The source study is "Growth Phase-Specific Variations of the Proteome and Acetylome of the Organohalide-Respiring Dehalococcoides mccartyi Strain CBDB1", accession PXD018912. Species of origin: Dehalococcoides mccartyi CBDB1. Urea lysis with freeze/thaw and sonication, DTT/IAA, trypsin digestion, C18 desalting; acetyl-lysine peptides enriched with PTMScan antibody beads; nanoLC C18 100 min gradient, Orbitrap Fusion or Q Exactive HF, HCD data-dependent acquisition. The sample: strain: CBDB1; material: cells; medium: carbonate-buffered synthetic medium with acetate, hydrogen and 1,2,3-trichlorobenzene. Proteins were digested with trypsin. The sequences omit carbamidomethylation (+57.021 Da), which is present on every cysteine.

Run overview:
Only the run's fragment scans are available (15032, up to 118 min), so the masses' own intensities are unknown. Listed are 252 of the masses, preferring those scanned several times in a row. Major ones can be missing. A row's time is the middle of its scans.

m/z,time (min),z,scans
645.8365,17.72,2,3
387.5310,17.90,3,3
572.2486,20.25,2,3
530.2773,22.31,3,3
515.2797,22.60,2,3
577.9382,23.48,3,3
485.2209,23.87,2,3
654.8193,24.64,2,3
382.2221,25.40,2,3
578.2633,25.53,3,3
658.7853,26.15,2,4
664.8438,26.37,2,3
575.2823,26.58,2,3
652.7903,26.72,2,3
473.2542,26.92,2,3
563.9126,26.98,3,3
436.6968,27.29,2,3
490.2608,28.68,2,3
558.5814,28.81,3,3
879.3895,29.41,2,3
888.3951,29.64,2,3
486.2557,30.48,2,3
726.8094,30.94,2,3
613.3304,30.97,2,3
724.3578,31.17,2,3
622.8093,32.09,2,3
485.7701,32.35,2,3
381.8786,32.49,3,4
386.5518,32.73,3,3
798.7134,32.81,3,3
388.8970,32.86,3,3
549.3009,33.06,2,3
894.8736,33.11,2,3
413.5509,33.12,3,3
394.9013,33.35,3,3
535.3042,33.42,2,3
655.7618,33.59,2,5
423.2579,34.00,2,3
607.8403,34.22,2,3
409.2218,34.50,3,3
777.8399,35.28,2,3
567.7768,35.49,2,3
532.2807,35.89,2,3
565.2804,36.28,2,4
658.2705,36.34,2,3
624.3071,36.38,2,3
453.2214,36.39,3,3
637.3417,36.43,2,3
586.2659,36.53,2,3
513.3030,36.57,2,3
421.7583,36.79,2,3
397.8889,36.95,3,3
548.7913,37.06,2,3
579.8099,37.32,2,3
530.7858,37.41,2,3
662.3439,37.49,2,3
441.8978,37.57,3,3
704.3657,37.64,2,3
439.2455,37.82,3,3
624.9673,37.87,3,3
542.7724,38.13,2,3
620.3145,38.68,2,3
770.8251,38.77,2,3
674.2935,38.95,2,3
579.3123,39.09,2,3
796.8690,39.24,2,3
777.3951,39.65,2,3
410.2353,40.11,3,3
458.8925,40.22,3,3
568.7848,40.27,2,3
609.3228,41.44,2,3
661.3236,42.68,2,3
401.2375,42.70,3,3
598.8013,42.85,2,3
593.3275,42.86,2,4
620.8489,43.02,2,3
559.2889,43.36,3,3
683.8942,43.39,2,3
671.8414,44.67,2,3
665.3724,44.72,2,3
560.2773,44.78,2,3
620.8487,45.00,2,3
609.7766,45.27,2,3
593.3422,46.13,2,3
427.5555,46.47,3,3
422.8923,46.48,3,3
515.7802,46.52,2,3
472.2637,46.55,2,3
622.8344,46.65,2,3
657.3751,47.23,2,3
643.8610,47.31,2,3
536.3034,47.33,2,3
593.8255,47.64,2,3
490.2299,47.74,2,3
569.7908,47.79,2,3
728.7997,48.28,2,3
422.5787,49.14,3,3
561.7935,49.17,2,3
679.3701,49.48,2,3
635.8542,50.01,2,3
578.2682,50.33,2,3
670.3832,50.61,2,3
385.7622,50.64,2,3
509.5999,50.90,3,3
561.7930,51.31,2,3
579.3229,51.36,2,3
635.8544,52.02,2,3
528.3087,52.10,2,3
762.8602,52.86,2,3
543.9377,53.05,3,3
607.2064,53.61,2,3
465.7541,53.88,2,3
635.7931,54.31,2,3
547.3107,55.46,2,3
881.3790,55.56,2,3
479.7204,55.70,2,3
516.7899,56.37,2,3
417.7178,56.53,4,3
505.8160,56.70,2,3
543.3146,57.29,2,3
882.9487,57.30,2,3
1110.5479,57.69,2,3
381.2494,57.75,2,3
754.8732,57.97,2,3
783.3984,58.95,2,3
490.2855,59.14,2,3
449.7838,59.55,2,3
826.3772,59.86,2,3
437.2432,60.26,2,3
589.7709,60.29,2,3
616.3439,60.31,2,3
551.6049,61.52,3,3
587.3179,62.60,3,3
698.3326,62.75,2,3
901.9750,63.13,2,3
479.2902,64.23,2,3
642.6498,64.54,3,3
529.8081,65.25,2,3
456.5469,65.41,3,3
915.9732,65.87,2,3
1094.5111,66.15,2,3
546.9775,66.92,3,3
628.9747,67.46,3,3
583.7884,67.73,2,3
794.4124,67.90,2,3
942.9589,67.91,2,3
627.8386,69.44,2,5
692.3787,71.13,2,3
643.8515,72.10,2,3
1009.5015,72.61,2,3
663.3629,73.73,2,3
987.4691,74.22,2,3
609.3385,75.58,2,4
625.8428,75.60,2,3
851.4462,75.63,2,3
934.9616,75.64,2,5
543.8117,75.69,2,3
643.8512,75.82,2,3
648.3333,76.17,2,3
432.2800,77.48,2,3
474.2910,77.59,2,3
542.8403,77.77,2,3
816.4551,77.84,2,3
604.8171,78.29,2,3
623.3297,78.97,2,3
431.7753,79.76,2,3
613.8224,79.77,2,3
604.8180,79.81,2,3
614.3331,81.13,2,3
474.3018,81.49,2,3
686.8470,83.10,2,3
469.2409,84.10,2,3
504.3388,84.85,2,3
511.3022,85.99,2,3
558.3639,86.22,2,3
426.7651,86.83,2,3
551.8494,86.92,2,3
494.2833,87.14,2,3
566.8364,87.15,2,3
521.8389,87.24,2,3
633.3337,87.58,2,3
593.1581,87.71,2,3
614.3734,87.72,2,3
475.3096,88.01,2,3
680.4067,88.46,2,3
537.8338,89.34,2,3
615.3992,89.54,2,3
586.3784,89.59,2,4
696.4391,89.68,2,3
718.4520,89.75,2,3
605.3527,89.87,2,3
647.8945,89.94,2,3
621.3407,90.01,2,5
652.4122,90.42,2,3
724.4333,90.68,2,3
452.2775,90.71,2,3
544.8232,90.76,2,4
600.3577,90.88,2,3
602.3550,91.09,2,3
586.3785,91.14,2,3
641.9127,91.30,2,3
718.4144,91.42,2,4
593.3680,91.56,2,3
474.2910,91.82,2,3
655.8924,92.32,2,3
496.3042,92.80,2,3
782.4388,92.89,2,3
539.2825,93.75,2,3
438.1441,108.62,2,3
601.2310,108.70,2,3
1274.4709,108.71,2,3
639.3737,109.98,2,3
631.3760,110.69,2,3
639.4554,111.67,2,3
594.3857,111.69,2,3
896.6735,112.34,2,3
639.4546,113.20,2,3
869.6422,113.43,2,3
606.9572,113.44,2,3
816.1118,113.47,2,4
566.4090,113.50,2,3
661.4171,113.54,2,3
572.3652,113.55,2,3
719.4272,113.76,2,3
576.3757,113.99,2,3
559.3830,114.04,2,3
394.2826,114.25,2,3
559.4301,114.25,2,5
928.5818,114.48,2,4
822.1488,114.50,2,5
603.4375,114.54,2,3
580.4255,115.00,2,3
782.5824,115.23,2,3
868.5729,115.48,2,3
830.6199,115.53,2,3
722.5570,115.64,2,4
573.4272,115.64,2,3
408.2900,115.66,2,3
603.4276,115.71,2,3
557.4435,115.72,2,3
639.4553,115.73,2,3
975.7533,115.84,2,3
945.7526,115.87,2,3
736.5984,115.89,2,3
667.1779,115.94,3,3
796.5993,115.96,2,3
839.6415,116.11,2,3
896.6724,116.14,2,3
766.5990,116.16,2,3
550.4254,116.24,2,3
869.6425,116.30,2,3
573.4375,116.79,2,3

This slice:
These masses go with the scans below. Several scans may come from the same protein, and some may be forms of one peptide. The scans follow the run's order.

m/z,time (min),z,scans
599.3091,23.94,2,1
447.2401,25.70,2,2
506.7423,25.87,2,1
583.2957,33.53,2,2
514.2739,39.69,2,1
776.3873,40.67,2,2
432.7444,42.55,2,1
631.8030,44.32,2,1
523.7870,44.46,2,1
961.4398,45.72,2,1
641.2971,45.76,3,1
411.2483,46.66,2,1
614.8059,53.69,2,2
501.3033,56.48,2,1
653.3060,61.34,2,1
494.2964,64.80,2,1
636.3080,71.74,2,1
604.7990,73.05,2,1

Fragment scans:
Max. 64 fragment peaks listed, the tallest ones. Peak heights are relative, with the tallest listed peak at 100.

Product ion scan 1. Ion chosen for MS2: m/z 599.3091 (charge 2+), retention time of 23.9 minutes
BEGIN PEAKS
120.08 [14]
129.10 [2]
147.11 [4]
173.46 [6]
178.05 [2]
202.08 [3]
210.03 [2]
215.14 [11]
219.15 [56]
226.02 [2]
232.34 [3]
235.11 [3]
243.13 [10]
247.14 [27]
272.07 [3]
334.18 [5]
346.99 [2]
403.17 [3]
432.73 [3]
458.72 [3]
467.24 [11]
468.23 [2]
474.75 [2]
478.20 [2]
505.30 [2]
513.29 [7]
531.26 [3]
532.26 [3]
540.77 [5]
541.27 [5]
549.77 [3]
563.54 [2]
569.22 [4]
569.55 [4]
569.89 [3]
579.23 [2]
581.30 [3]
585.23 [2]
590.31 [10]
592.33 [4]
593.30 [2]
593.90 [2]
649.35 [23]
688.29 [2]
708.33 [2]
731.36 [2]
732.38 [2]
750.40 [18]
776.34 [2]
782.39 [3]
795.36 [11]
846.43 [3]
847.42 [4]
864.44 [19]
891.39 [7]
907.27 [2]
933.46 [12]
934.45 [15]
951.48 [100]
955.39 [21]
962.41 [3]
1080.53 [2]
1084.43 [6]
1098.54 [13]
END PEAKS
Peak annotations:
y1+ 147.11
y5+ 505.30
y6+ 592.33
y7+ 649.35
y8+ 750.40
y9+ 864.44
y9++ 432.73
y10+ 951.48
y11+ 1098.54
y11++ 549.77
b2+ 247.14
b3+ 334.18
y1-H2O+ 129.10
y8-H2O+ 732.38
y9-H2O+ 846.43
y9-NH3+ 847.42
y10-H2O+ 933.46
y10-NH3+ 934.45
y10-H2O++ 467.24
y11-H2O+ 1080.53
y11-H2O++ 540.77
y11-NH3++ 541.27
b5-H2O+ 531.26
a2+ 219.15
precursor-H2O++ 590.31
int(SN) 202.08
int(FS) 235.11
imm(F) 120.08
Best match: VFSNTGSTGTVK (0.99)
Source protein: Lysine 2,3-aminomutase (Dm11a5_0568, A0A142V986)

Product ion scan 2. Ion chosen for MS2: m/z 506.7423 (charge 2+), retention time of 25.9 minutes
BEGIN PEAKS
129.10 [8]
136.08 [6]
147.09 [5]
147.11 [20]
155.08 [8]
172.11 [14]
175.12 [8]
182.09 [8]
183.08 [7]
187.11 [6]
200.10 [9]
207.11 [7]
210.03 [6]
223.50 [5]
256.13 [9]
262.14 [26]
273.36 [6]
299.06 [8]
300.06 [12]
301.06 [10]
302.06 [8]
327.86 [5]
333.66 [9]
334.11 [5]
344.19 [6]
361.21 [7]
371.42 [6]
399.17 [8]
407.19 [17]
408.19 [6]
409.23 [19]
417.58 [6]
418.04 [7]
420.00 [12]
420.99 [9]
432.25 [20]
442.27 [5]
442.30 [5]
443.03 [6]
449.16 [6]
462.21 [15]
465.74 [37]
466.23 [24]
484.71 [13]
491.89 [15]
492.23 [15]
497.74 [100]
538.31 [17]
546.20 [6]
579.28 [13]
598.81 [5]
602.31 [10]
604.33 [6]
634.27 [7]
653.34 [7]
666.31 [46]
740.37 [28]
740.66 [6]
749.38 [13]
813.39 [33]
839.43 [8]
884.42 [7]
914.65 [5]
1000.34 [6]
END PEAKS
Peak annotations:
y1+ 147.11
y2+ 262.14
y3+ 361.21
y4+ 432.25
y5+ 579.28
y6+ 666.31
y6++ 333.66
y7+ 813.39
y7++ 407.19
y8+ 884.42
b2+ 200.10
y1-H2O+ 129.10
y6-CH4SO+ 602.31
y7-CH4SO+ 749.38
b2-H2O+ 182.09
b2-NH3+ 183.08
b6-H2O+ 634.27
a2+ 172.11
precursor-H2O++ 497.74
Best match: QAFSM[Oxidation]AVDK (0.99)
Source protein: ABC-type dipeptide/oligopeptide/nickel transport system, periplasmic component (cbdbA547, A0A916KM47)

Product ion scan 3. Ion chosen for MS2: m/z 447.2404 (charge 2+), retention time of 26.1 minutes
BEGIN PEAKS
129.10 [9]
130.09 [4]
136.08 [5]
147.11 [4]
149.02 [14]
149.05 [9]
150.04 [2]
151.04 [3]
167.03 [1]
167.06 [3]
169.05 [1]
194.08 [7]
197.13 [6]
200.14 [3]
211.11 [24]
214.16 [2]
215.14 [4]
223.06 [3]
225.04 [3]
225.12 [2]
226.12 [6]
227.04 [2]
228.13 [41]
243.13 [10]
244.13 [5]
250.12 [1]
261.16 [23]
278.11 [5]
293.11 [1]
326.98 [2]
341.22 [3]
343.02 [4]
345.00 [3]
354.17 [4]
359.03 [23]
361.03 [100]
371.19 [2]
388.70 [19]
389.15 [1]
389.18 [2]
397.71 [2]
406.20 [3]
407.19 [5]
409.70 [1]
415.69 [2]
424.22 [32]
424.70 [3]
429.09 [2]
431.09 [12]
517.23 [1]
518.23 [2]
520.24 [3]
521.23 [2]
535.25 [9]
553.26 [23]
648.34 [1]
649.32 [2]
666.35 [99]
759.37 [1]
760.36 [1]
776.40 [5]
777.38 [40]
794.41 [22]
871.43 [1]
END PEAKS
Peak annotations:
y1+ 147.11
y2+ 261.16
y3+ 424.22
y4+ 553.26
y5+ 666.35
y6+ 794.41
y6++ 397.71
b2+ 228.13
b3+ 341.22
y1-H2O+ 129.10
y1-NH3+ 130.09
y2-NH3+ 244.13
y3-NH3+ 407.19
y4-H2O+ 535.25
y5-H2O+ 648.34
y5-NH3+ 649.32
y6-H2O+ 776.40
y6-NH3+ 777.38
y6-H2O++ 388.70
b2-NH3+ 211.11
a2+ 200.14
int(LE-CO) 215.14
int(LE-H2O) 225.12
int(LE) 243.13
int(YN-CO) 250.12
int(YN) 278.11
int(EY) 293.11
int(QLE) 371.19
int(LEY) 406.20
int(LEYN) 520.24
imm(Y) 136.08
Best match: VQLEYNK (0.99)
Source protein: Pyruvic-ferredoxin oxidoreductase, beta subunit (porB, A0A916NYG3)

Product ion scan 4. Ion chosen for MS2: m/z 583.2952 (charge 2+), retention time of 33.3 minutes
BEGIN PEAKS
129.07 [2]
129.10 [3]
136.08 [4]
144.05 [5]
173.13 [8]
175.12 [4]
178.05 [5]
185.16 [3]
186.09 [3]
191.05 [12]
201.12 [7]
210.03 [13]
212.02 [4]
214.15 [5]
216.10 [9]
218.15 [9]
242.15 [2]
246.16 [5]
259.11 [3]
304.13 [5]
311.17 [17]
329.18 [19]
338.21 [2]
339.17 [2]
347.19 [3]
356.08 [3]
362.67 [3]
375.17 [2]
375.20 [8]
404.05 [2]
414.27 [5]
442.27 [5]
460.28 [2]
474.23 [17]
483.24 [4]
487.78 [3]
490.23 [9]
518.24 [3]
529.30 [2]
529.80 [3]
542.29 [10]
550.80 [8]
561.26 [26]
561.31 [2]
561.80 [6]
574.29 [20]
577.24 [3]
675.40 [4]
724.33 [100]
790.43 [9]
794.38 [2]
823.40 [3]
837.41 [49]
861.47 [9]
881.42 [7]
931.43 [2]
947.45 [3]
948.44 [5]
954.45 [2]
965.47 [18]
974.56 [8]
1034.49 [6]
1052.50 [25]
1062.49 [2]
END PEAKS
Peak annotations:
y1+ 175.12
y2+ 246.16
y3+ 375.20
y4+ 490.23
y5+ 561.26
y6+ 724.33
y6++ 362.67
y7+ 837.41
y8+ 965.47
y8++ 483.24
y9+ 1052.50
b2+ 201.12
b3+ 329.18
b4+ 442.27
y8-H2O+ 947.45
y8-NH3+ 948.44
y8-H2O++ 474.23
y9-H2O+ 1034.49
y9-NH3++ 518.24
b3-H2O+ 311.17
a2+ 173.13
a4+ 414.27
precursor-H2O++ 574.29
int(QI-CO) 214.15
int(SQ) 216.10
int(QI) 242.15
imm(Y) 136.08
Best match: ISQIYADEAR (0.99)
Source protein: Large ribosomal subunit protein uL22 (rplV, Q3ZZL9)

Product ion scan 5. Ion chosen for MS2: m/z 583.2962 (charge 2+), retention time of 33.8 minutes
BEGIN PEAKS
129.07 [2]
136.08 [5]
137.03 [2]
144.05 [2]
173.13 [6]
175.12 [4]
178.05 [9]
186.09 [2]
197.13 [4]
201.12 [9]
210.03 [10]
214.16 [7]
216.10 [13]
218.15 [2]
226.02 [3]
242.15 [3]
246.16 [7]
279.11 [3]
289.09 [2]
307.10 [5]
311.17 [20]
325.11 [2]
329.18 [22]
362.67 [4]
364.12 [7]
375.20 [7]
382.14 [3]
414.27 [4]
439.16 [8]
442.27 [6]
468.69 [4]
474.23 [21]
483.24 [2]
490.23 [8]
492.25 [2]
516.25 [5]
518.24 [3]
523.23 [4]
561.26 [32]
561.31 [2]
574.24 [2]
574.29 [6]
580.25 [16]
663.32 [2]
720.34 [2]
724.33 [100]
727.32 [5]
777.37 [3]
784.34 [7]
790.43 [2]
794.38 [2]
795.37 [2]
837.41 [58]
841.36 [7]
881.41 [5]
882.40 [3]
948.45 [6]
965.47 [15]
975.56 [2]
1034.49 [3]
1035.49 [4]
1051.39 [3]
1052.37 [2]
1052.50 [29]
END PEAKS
The same precursor as scan 4. Shared peaks include scan 4's y4+, y5+, y6+, y6++, y7+, y8+, y8++ and y9+.
Peak annotations:
y1+ 175.12
y2+ 246.16
y3+ 375.20
y4+ 490.23
y5+ 561.26
y6+ 724.33
y6++ 362.67
y7+ 837.41
y8+ 965.47
y8++ 483.24
y9+ 1052.50
b2+ 201.12
b3+ 329.18
b4+ 442.27
y8-NH3+ 948.45
y8-H2O++ 474.23
y9-H2O+ 1034.49
y9-NH3++ 518.24
b3-H2O+ 311.17
a2+ 173.13
a4+ 414.27
precursor-H2O++ 574.29
int(QI-CO) 214.16
int(SQ) 216.10
int(QI) 242.15
int(SQIY) 492.25
imm(Y) 136.08
y9-H2O+ M+1 1035.49
Best match: ISQIYADEAR (0.99)
Source protein: Large ribosomal subunit protein uL22 (rplV, Q3ZZL9)

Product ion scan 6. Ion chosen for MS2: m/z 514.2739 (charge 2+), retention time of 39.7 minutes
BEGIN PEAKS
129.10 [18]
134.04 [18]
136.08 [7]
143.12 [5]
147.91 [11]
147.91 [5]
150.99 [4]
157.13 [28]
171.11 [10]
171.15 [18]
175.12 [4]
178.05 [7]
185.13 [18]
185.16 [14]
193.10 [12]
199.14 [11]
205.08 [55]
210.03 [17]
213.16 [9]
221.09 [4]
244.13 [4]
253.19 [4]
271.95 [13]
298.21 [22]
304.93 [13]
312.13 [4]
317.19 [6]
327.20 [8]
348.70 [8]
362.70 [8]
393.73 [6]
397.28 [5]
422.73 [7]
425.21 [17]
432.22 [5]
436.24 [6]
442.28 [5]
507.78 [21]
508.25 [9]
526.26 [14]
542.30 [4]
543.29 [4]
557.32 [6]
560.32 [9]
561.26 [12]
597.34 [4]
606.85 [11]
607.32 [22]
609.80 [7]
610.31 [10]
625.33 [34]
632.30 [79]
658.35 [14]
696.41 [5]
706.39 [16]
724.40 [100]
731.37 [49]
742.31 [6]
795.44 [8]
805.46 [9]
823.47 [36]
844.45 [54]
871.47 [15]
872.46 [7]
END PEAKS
Peak annotations:
y1+ 134.04
y2+ 205.08
b3+ 312.13
b4+ 425.21
b5+ 526.26
b6+ 625.33
b7+ 724.40
b7++ 362.70
b8+ 823.47
b5-H2O+ 508.25
b6-H2O+ 607.32
b7-H2O+ 706.39
b8-H2O+ 805.46
a6+ 597.34
Best match: SSHITVVVAD (0.99)
Source protein: Large ribosomal subunit protein uL22 (rplV, Q3ZZL9)
Probable second peptide in the scan: AILVAEDAAR, charge 2, m/z 514.79; its peaks: y1+ 175.12, b2+ 185.13, b3+ 298.21, y3+ 317.19, b4+ 397.28, y4+ 432.22, y5+ 561.26, y6+ 632.30, y7+ 731.37, y8+ 844.45

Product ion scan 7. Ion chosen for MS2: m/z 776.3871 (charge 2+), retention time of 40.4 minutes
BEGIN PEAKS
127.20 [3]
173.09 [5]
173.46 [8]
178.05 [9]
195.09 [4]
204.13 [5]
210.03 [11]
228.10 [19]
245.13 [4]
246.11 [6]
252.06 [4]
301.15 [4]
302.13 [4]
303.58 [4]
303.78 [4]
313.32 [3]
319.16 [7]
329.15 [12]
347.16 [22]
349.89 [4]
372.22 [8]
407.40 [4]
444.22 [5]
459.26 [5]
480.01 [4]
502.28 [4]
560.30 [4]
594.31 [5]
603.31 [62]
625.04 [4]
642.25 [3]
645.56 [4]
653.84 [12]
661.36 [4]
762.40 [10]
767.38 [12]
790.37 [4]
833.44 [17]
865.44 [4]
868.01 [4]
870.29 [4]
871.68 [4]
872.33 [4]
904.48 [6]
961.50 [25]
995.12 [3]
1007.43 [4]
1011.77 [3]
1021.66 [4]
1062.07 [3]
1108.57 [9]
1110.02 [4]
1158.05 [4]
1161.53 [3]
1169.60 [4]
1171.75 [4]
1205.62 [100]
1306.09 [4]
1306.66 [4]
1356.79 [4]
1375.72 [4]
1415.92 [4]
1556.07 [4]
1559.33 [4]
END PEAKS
Peak annotations:
y2+ 204.13
y4+ 372.22
y5+ 459.26
y6+ 560.30
y7+ 661.36
y8+ 762.40
y9+ 833.44
y10+ 904.48
y11+ 961.50
y12+ 1108.57
y13+ 1205.62
y13++ 603.31
y14+ 1306.66
y14++ 653.84
b3+ 246.11
b4+ 347.16
b9+ 790.37
y10-NH3++ 444.22
y13-H2O++ 594.31
b3-H2O+ 228.10
b4-H2O+ 329.15
a4+ 319.16
precursor-H2O++ 767.38
int(AT) 173.09
int(PF) 245.13
int(GAAT) 301.15
Best match: SSATPFGAATTTSPAGK (0.99)
Source protein: Pyruvic-ferredoxin oxidoreductase, beta subunit (porB, A0A916NYG3)

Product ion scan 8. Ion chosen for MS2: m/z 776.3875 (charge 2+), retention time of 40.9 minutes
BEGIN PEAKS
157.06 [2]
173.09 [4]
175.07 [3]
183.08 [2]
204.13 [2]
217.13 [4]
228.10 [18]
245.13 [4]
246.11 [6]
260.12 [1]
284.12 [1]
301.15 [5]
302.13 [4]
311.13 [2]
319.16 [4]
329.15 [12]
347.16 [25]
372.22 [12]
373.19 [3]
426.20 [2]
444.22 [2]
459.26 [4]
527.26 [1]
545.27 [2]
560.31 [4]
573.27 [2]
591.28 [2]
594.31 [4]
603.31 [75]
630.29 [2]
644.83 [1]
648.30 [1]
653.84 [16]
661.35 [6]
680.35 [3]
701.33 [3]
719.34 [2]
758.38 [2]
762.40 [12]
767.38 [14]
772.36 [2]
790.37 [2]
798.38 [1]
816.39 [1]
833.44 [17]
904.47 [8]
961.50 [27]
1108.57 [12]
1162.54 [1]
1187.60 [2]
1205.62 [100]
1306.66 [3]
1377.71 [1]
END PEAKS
The same precursor as scan 7. Recurring here: scan 7's y9+, y10+, y11+, y12+, y13+, y13++, y14+ and y14++.
Peak annotations:
y2+ 204.13
y4+ 372.22
y5+ 459.26
y6+ 560.31
y7+ 661.35
y8+ 762.40
y9+ 833.44
y10+ 904.47
y11+ 961.50
y12+ 1108.57
y13+ 1205.62
y13++ 603.31
y14+ 1306.66
y14++ 653.84
y15+ 1377.71
b2+ 175.07
b3+ 246.11
b4+ 347.16
b6+ 591.28
b7+ 648.30
b8+ 719.34
b9+ 790.37
y8-NH3++ 373.19
y10-NH3++ 444.22
y13-H2O+ 1187.60
y13-H2O++ 594.31
y14-H2O++ 644.83
y15-H2O++ 680.35
b2-H2O+ 157.06
b3-H2O+ 228.10
b4-H2O+ 329.15
b5-H2O+ 426.20
b6-H2O+ 573.27
b7-H2O+ 630.29
b8-H2O+ 701.33
b9-H2O+ 772.36
b13-H2O+ 1162.54
a4+ 319.16
precursor-H2O++ 767.38
int(AT) 173.09
int(PF-CO) 217.13
int(PF) 245.13
int(SAT) 260.12
int(GAAT) 301.15
int(PFGAAT) 545.27
Best match: SSATPFGAATTTSPAGK (0.99)
Source protein: Pyruvic-ferredoxin oxidoreductase, beta subunit (porB, A0A916NYG3)

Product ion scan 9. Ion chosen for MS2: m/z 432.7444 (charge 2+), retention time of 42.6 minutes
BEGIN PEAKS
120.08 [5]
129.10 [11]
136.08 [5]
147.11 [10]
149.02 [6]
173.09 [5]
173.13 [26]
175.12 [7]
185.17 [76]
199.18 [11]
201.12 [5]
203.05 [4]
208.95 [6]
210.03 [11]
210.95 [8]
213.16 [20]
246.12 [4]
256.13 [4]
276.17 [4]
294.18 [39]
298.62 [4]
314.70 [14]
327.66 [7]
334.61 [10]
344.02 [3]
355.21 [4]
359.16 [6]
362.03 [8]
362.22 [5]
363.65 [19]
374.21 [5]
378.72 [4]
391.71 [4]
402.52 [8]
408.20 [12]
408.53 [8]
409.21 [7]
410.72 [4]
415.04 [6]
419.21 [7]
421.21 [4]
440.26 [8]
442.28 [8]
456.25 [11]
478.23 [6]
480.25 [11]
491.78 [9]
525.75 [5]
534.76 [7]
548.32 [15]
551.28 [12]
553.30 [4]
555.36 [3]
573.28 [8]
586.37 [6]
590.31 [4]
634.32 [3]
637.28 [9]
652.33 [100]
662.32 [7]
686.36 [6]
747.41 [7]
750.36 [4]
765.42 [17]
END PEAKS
Peak annotations:
y1+ 147.11
y2+ 294.18
y3+ 409.21
y4+ 480.25
y5+ 551.28
y6+ 652.33
y7+ 765.42
b2+ 213.16
y1-H2O+ 129.10
y2-H2O+ 276.17
y6-H2O+ 634.32
y7-H2O+ 747.41
y7-H2O++ 374.21
b6-H2O+ 553.30
a2+ 185.17
int(TA) 173.09
int(TAAD) 359.16
imm(F) 120.08
Best match: VLTAADFK (0.99)
Source protein: ABC-type dipeptide/oligopeptide/nickel transport system, periplasmic component (cbdbA547, A0A916KM47)

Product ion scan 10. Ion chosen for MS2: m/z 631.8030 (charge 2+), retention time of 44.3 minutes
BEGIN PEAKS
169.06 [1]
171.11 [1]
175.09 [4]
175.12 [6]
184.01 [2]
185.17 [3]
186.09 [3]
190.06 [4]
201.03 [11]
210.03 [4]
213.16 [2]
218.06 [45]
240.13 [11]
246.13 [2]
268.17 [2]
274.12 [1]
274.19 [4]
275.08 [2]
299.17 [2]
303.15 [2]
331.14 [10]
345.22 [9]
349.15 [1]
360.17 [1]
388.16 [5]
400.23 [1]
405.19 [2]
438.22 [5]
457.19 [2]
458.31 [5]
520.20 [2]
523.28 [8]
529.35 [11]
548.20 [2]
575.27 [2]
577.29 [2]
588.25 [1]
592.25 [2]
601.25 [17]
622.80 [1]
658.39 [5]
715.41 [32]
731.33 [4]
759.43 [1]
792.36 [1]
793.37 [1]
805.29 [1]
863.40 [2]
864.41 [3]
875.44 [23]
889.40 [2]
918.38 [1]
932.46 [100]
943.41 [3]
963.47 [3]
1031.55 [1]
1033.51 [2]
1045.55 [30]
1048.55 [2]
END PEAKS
Peak annotations:
y1+ 175.12
y2+ 274.19
y3+ 345.22
y4+ 458.31
y5+ 529.35
y6+ 658.39
y7+ 715.41
y8+ 875.44
y8++ 438.22
y9+ 932.46
y10+ 1045.55
y10++ 523.28
b2+ 218.06
b3+ 331.14
b4+ 388.16
b5+ 548.20
b8+ 805.29
b9+ 918.38
a2+ 190.06
a3+ 303.15
a4+ 360.17
a5+ 520.20
precursor-H2O++ 622.80
int(IG) 171.11
int(CI-CO) 246.13
int(CI) 274.12
int(GCG) 275.08
Best match: GCIGCGEALAVR (0.99)
Source protein: Pyruvic-ferredoxin oxidoreductase, beta subunit (porB, A0A916NYG3)

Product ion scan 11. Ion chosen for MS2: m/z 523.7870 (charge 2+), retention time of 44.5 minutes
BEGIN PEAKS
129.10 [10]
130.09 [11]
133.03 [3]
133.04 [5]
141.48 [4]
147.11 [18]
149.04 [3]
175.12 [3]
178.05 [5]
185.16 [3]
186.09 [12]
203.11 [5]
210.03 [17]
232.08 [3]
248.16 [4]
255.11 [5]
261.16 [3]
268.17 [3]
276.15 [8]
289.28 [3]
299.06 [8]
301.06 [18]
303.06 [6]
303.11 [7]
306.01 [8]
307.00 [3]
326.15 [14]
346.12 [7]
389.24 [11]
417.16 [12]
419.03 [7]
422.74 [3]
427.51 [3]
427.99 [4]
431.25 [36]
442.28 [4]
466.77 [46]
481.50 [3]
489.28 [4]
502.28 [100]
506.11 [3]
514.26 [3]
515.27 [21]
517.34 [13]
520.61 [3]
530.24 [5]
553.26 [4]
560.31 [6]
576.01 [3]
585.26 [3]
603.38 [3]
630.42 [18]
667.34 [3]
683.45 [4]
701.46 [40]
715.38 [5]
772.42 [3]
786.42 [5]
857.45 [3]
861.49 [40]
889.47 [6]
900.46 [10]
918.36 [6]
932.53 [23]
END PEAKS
Peak annotations:
y1+ 147.11
y2+ 276.15
y3+ 389.24
y4+ 517.34
y5+ 630.42
y6+ 701.46
y7+ 861.49
y7++ 431.25
y8+ 932.53
y8++ 466.77
b2+ 186.09
b3+ 346.12
b4+ 417.16
b5+ 530.24
b8+ 900.46
y1-H2O+ 129.10
y1-NH3+ 130.09
y6-H2O+ 683.45
precursor-NH3++ 515.27
int(AC) 232.08
int(ACA) 303.11
imm(C(cam)) 133.04
Best match: [Carbamyl]-AACALKLEK (0.85)
Source protein: Pyruvic-ferredoxin oxidoreductase, beta subunit (porB, A0A916NYG3)

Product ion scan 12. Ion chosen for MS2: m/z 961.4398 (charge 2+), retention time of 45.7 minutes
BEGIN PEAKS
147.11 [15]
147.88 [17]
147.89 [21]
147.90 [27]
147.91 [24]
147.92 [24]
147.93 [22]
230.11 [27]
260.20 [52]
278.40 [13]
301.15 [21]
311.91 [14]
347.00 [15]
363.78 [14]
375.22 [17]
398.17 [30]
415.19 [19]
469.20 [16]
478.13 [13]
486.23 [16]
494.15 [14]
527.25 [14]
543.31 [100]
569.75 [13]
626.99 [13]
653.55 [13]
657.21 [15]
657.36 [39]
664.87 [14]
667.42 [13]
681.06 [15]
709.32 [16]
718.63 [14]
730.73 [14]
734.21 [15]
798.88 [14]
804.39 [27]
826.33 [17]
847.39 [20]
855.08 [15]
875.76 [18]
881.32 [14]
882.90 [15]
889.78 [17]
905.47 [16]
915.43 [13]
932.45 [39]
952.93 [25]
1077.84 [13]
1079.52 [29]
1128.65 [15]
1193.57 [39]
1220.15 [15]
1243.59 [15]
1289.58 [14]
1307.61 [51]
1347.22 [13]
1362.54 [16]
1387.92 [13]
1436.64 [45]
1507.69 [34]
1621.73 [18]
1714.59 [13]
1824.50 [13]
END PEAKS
Peak annotations:
y1+ 147.11
y2+ 260.20
y3+ 375.22
y5+ 543.31
y6+ 657.36
y7+ 804.39
y8+ 932.45
y9+ 1079.52
y10+ 1193.57
y11+ 1307.61
y12+ 1436.64
y13+ 1507.69
y14+ 1621.73
b3+ 230.11
b4+ 301.15
b5+ 415.19
b6+ 486.23
y8-NH3+ 915.43
b5-NH3+ 398.17
b6-NH3+ 469.20
b9-NH3+ 826.33
b13-NH3+ 1362.54
precursor-NH3++ 952.93
Best match: SAAANAENNFQM[Oxidation]NPADLK (0.99)
Source protein: Large ribosomal subunit protein uL22 (rplV, Q3ZZL9)

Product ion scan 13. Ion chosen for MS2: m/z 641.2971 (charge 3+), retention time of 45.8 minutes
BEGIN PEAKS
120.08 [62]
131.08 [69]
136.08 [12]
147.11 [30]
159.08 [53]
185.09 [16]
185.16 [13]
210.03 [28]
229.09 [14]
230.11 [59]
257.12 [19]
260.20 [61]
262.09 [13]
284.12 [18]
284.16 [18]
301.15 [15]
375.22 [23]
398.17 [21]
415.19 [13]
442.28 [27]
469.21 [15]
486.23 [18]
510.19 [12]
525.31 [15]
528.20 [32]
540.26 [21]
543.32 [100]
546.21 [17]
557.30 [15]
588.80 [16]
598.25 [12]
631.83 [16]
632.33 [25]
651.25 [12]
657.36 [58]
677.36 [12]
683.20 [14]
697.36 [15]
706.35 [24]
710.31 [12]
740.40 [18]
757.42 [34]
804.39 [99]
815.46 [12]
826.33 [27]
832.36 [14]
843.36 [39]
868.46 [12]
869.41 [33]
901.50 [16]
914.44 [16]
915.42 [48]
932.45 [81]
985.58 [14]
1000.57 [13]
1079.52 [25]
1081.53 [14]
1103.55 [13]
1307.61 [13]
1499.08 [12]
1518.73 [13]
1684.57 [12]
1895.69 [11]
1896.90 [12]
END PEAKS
The same neutral mass as scan 12, in a different charge state and at about the same time. The peaks in common include that scan's y2+, y3+, y5+, y6+, y7+, y8+, y9+ and y11+.
Peak annotations:
y1+ 147.11
y2+ 260.20
y3+ 375.22
y5+ 543.32
y6+ 657.36
y7+ 804.39
y8+ 932.45
y9+ 1079.52
y9++ 540.26
y11+ 1307.61
b2+ 159.08
b3+ 230.11
b4+ 301.15
b5+ 415.19
b6+ 486.23
b9+ 843.36
y5-H2O+ 525.31
y7-CH4SO+ 740.40
y8-CH4SO+ 868.46
y8-H2O+ 914.44
y8-NH3+ 915.42
y12-NH3++ 710.31
b5-NH3+ 398.17
b6-NH3+ 469.21
b7-NH3+ 598.25
b9-NH3+ 826.33
a2+ 131.08
int(NN) 229.09
int(AAN) 257.12
int(M[Oxidation]N) 262.09
int(PAD) 284.12
imm(F) 120.08
Best match: SAAANAENNFQM[Oxidation]NPADLK (0.99)
Source protein: Large ribosomal subunit protein uL22 (rplV, Q3ZZL9)

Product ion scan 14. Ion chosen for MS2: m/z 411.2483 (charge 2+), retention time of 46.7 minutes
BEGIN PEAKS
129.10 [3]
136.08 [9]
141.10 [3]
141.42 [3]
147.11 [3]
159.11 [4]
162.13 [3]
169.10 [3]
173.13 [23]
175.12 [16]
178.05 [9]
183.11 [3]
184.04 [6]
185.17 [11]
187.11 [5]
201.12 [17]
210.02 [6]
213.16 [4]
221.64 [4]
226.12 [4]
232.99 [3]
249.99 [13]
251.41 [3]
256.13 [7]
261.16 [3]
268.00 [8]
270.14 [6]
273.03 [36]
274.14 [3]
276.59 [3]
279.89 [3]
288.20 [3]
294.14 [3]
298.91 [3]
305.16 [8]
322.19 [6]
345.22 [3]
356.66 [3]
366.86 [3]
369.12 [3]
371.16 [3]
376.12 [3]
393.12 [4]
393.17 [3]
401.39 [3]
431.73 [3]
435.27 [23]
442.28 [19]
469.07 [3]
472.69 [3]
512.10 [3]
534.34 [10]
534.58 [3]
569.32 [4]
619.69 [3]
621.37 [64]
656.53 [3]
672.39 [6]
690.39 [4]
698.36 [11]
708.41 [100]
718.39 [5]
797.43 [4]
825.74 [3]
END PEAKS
Peak annotations:
y1+ 175.12
y2+ 322.19
y3+ 435.27
y4+ 534.34
y5+ 621.37
y6+ 708.41
b2+ 201.12
y2-NH3+ 305.16
y6-H2O+ 690.39
b2-H2O+ 183.11
b3-H2O+ 270.14
a2+ 173.13
int(SV-CO) 159.11
int(SV-H2O) 169.10
int(VI-CO) 185.17
int(SV) 187.11
int(VI) 213.16
int(SSV-H2O) 256.13
int(IF) 261.16
int(SSV) 274.14
Best match: ISSVIFR (0.99)
Source protein: ABC-type dipeptide/oligopeptide/nickel transport system, periplasmic component (cbdbA547, A0A916KM47)

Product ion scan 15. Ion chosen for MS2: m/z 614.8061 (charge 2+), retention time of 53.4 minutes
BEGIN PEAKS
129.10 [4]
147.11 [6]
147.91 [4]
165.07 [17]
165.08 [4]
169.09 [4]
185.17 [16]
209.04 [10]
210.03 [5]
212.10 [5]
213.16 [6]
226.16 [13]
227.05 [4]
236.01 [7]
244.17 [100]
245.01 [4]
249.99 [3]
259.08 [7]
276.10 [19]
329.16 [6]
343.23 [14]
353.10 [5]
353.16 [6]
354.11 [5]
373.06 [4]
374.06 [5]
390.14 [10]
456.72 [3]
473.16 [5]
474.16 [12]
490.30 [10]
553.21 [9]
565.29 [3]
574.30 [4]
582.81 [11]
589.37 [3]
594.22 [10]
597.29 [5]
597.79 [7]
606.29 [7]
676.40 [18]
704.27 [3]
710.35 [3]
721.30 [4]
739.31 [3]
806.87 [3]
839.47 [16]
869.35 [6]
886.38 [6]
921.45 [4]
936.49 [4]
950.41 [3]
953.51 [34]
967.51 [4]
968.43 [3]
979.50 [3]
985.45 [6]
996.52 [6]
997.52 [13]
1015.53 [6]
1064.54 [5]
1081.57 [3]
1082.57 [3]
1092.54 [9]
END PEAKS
Peak annotations:
y1+ 147.11
y2+ 244.17
y3+ 343.23
y4+ 490.30
y5+ 589.37
y6+ 676.40
y7+ 839.47
y8+ 953.51
y9+ 1081.57
b2+ 276.10
b3+ 390.14
b4+ 553.21
b6+ 739.31
b7+ 886.38
b8+ 985.45
y1-H2O+ 129.10
y2-H2O+ 226.16
y8-NH3+ 936.49
y9-NH3+ 1064.54
b2-CH4SO+ 212.10
b2-NH3+ 259.08
b6-H2O+ 721.30
b7-NH3+ 869.35
b8-CH4SO+ 921.45
b8-NH3+ 968.43
precursor-CH4SO++ 582.81
precursor-NH3++ 606.29
y9+ M+1 1082.57
Best match: M[Oxidation]QNYSVFVPK (0.99)
Source protein: Pyruvic-ferredoxin oxidoreductase, beta subunit (porB, A0A916NYG3)

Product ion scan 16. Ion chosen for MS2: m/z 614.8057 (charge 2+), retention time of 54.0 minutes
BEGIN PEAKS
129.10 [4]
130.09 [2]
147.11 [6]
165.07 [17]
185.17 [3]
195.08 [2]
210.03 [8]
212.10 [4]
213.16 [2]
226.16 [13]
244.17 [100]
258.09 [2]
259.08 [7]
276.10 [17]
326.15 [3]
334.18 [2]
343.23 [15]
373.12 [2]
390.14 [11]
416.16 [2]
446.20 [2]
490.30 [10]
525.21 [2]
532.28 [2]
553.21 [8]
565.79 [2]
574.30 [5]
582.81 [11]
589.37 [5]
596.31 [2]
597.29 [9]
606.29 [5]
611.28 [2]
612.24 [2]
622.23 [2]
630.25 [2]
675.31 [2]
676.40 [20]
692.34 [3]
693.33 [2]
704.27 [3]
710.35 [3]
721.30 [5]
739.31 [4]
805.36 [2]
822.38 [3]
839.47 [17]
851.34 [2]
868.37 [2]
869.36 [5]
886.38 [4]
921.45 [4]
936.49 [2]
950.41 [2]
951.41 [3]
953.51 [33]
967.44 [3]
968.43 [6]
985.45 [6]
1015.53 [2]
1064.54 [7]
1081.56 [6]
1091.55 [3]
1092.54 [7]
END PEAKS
Same precursor as scan 15. Recurring here: that scan's y2+, y3+, y4+, y5+, y6+, y7+, y8+ and y9+.
Peak annotations:
y1+ 147.11
y2+ 244.17
y3+ 343.23
y4+ 490.30
y5+ 589.37
y6+ 676.40
y7+ 839.47
y8+ 953.51
y9+ 1081.56
b2+ 276.10
b3+ 390.14
b4+ 553.21
b6+ 739.31
b7+ 886.38
b8+ 985.45
y1-H2O+ 129.10
y1-NH3+ 130.09
y2-H2O+ 226.16
y8-NH3+ 936.49
y9-NH3+ 1064.54
y9-H2O++ 532.28
b2-CH4SO+ 212.10
b2-H2O+ 258.09
b2-NH3+ 259.08
b3-CH4SO+ 326.15
b3-NH3+ 373.12
b5-H2O+ 622.23
b6-CH4SO+ 675.31
b6-H2O+ 721.30
b7-CH4SO+ 822.38
b7-H2O+ 868.37
b7-NH3+ 869.36
b8-CH4SO+ 921.45
b8-H2O+ 967.44
b8-NH3+ 968.43
a4+ 525.21
precursor-CH4SO++ 582.81
precursor-NH3++ 606.29
int(SVF) 334.18
Best match: M[Oxidation]QNYSVFVPK (0.99)
Source protein: Pyruvic-ferredoxin oxidoreductase, beta subunit (porB, A0A916NYG3)

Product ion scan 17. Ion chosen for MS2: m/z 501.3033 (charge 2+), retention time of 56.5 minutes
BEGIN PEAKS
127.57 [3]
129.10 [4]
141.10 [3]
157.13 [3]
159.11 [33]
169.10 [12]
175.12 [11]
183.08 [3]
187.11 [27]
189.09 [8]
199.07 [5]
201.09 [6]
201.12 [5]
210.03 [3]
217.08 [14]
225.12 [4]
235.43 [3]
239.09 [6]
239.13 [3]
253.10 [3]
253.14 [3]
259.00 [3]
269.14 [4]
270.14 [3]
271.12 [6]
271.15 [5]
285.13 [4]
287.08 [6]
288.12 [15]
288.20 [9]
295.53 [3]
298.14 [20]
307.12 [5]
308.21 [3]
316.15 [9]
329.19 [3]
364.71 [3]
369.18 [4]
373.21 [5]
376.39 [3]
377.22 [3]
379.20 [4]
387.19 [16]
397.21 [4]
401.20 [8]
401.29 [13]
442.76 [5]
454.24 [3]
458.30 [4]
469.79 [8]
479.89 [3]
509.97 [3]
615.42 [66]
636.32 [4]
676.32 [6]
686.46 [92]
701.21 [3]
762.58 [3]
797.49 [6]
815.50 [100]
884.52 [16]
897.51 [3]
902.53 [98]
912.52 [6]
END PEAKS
Peak annotations:
y1+ 175.12
y2+ 288.20
y3+ 401.29
y5+ 615.42
y5++ 308.21
y6+ 686.46
y7+ 815.50
y8+ 902.53
b2+ 187.11
b3+ 316.15
b4+ 387.19
y7-H2O+ 797.49
y8-H2O+ 884.52
y8-H2O++ 442.76
b2-H2O+ 169.10
b3-H2O+ 298.14
b4-H2O+ 369.18
a2+ 159.11
int(EA-H2O) 183.08
int(SE-CO) 189.09
int(SE-H2O) 199.07
int(EA) 201.09
int(SE) 217.08
int(SEA) 288.12
int(SEAI) 401.20
Best match: VSEAITLLR (0.99)
Source protein: Large ribosomal subunit protein uL22 (rplV, Q3ZZL9)

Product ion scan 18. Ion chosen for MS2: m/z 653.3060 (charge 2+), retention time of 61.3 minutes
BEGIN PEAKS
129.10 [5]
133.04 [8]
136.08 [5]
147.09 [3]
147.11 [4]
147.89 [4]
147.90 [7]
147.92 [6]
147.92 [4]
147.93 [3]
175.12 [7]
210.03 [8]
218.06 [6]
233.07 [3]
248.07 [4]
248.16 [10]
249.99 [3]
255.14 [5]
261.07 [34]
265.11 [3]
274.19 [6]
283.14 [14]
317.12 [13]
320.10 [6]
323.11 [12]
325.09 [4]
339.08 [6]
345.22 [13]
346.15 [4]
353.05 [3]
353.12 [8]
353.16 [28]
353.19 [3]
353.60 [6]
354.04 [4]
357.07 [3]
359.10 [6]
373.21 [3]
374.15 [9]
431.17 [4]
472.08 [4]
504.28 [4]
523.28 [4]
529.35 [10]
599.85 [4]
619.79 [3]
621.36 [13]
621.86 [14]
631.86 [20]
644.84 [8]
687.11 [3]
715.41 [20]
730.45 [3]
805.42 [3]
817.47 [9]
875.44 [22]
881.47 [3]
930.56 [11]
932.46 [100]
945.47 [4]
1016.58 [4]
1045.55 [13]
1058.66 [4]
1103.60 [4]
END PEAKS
Compared with scan 10, this peptide measures about 43.01 Da heavier. Recurring here: scan 10's y2+, y3+, y5+, y7+, y8+, y9+, y10+ and y10++. Shifted by that mass: scan 10's b2+ to 261.07, b3+ to 374.15, b4+ to 431.17.
Peak annotations:
y1+ 175.12
y2+ 274.19
y3+ 345.22
y5+ 529.35
y7+ 715.41
y8+ 875.44
y9+ 932.46
y10+ 1045.55
y10++ 523.28
b2+ 261.07
b3+ 374.15
b4+ 431.17
a2+ 233.07
a3+ 346.15
int(GC) 218.06
imm(C(cam)) 133.04
Best match: [Carbamyl]-GCIGCGEALAVR (0.85)
Source protein: Pyruvic-ferredoxin oxidoreductase, beta subunit (porB, A0A916NYG3)

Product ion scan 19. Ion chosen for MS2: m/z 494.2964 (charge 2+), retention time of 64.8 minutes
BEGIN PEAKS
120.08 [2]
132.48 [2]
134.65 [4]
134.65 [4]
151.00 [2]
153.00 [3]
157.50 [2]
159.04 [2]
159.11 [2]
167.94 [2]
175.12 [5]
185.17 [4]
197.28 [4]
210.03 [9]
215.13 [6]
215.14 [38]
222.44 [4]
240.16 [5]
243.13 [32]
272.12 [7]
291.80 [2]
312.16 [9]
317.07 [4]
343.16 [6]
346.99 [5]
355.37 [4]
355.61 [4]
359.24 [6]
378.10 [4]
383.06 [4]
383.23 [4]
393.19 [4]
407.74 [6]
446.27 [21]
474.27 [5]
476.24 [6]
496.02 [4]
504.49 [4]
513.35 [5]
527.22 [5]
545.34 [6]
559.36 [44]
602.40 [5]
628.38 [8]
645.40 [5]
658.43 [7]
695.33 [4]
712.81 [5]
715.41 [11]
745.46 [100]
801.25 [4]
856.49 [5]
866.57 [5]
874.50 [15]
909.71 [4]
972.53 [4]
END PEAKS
Peak annotations:
y1+ 175.12
y3+ 359.24
y4+ 446.27
y5+ 559.36
y6+ 658.43
y7+ 745.46
y8+ 874.50
b2+ 243.13
y4-NH3++ 215.13
y8-H2O+ 856.49
b3-H2O+ 312.16
a2+ 215.14
Best match: LESVLSALR (0.99)
Source protein: Lysine 2,3-aminomutase (Dm11a5_0568, A0A142V986)

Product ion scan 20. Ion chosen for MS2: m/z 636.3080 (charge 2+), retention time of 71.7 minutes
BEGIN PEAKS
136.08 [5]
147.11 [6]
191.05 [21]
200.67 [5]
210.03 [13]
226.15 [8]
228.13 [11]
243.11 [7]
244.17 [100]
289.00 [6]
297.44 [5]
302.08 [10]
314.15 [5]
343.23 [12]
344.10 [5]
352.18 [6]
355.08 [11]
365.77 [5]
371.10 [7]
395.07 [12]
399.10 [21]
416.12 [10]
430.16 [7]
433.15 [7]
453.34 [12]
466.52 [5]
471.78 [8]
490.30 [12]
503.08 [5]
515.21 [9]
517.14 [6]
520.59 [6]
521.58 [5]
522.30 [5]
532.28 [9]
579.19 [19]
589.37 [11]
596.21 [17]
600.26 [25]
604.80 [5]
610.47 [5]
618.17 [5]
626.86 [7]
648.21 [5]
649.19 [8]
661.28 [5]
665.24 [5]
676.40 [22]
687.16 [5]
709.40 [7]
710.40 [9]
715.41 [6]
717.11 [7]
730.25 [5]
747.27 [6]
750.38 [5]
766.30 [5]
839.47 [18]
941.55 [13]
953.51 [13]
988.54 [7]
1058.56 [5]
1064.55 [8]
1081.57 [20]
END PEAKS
Against scan 15, this peptide measures about 43.00 Da heavier. Shared peaks include scan 15's y2+, y3+, y4+, y5+, y6+, y7+, y8+ and y9+. Moved by the same mass: that scan's b3+ to 433.15, b4+ to 596.21.
Peak annotations:
y1+ 147.11
y2+ 244.17
y3+ 343.23
y4+ 490.30
y5+ 589.37
y6+ 676.40
y7+ 839.47
y8+ 953.51
y9+ 1081.57
b1+ 191.05
b3+ 433.15
b4+ 596.21
y2-H2O+ 226.15
y9-NH3+ 1064.55
y9-H2O++ 532.28
b2-NH3+ 302.08
b3-NH3+ 416.12
b4-NH3+ 579.19
b5-H2O+ 665.24
int(QN) 243.11
imm(Y) 136.08
Best match: [Carbamyl]-M[Oxidation]QNYSVFVPK (0.90)
Source protein: Pyruvic-ferredoxin oxidoreductase, beta subunit (porB, A0A916NYG3)

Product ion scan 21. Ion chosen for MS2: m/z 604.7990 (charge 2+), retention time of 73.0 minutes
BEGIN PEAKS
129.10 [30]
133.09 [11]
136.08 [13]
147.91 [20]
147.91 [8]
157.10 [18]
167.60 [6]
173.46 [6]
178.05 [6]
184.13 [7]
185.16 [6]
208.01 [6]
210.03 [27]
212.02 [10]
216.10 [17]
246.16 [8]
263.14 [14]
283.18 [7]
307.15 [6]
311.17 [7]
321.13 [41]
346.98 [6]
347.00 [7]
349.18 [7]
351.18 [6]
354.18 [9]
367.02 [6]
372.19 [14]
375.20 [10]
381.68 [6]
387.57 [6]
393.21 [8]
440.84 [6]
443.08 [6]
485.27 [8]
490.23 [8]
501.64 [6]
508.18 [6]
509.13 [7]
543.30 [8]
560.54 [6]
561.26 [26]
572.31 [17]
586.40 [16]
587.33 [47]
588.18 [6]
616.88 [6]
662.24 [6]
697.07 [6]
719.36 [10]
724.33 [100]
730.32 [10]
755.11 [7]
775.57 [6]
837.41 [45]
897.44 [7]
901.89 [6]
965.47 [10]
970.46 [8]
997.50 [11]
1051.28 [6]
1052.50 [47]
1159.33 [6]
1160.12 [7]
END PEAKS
Against scan 5, this peptide measures about 43.01 Da heavier. The peaks in common include scan 5's y2+, y3+, y4+, y5+, y6+, y7+, y8+ and y9+. Moved by the same mass: scan 5's b3+ to 372.19, b4+ to 485.27.
Peak annotations:
y2+ 246.16
y3+ 375.20
y4+ 490.23
y5+ 561.26
y6+ 724.33
y7+ 837.41
y8+ 965.47
y9+ 1052.50
b1+ 157.10
b3+ 372.19
b4+ 485.27
b3-H2O+ 354.18
a1+ 129.10
int(SQ) 216.10
imm(Y) 136.08
Best match: [Carbamyl]-ISQIYADEAR (0.90)
Source protein: Large ribosomal subunit protein uL22 (rplV, Q3ZZL9)

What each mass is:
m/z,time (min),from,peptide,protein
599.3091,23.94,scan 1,VFSNTGSTGTVK,"Lysine 2,3-aminomutase (A0A142V986)"
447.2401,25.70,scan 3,VQLEYNK,porB
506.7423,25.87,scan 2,QAFSM[Oxidation]AVDK,cbdbA547
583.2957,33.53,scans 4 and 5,ISQIYADEAR,rplV
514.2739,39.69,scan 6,SSHITVVVAD,rplV
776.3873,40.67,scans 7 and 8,SSATPFGAATTTSPAGK,porB
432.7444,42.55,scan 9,VLTAADFK,cbdbA547
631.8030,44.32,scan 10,GCIGCGEALAVR,porB
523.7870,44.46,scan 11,[Carbamyl]-AACALKLEK,porB
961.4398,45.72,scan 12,SAAANAENNFQM[Oxidation]NPADLK,rplV
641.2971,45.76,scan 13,SAAANAENNFQM[Oxidation]NPADLK,rplV
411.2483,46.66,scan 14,ISSVIFR,cbdbA547
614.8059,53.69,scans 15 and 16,M[Oxidation]QNYSVFVPK,porB
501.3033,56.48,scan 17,VSEAITLLR,rplV
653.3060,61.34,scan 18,[Carbamyl]-GCIGCGEALAVR,porB
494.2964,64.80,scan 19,LESVLSALR,"Lysine 2,3-aminomutase (A0A142V986)"
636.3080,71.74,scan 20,[Carbamyl]-M[Oxidation]QNYSVFVPK,porB
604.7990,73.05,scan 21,[Carbamyl]-ISQIYADEAR,rplV

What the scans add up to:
- Scans 1 and 19: 2 peptides of Lysine 2,3-aminomutase (Dm11a5_0568, A0A142V986). These scans cover residues 218-226 and 410-421 of its 439 residues.
- Scans 2, 9 and 14: 3 peptides of ABC-type dipeptide/oligopeptide/nickel transport system, periplasmic component (cbdbA547, A0A916KM47). These scans cover residues 110-117, 235-241 and 307-315 of its 530 residues.
- Scans 3, 7, 8, 10, 11, 15, 16, 18 and 20: 5 peptides of Pyruvic-ferredoxin oxidoreductase, beta subunit (porB, A0A916NYG3). These scans cover residues 1-10, 24-35, 150-166, 294-300 and 305-313 of its 313 residues.
- Scans 4, 5, 6, 12, 13, 17 and 21: 4 peptides of Large ribosomal subunit protein uL22 (rplV, Q3ZZL9). These scans cover residues 29-37, 53-80 and 100-109 of its 109 residues.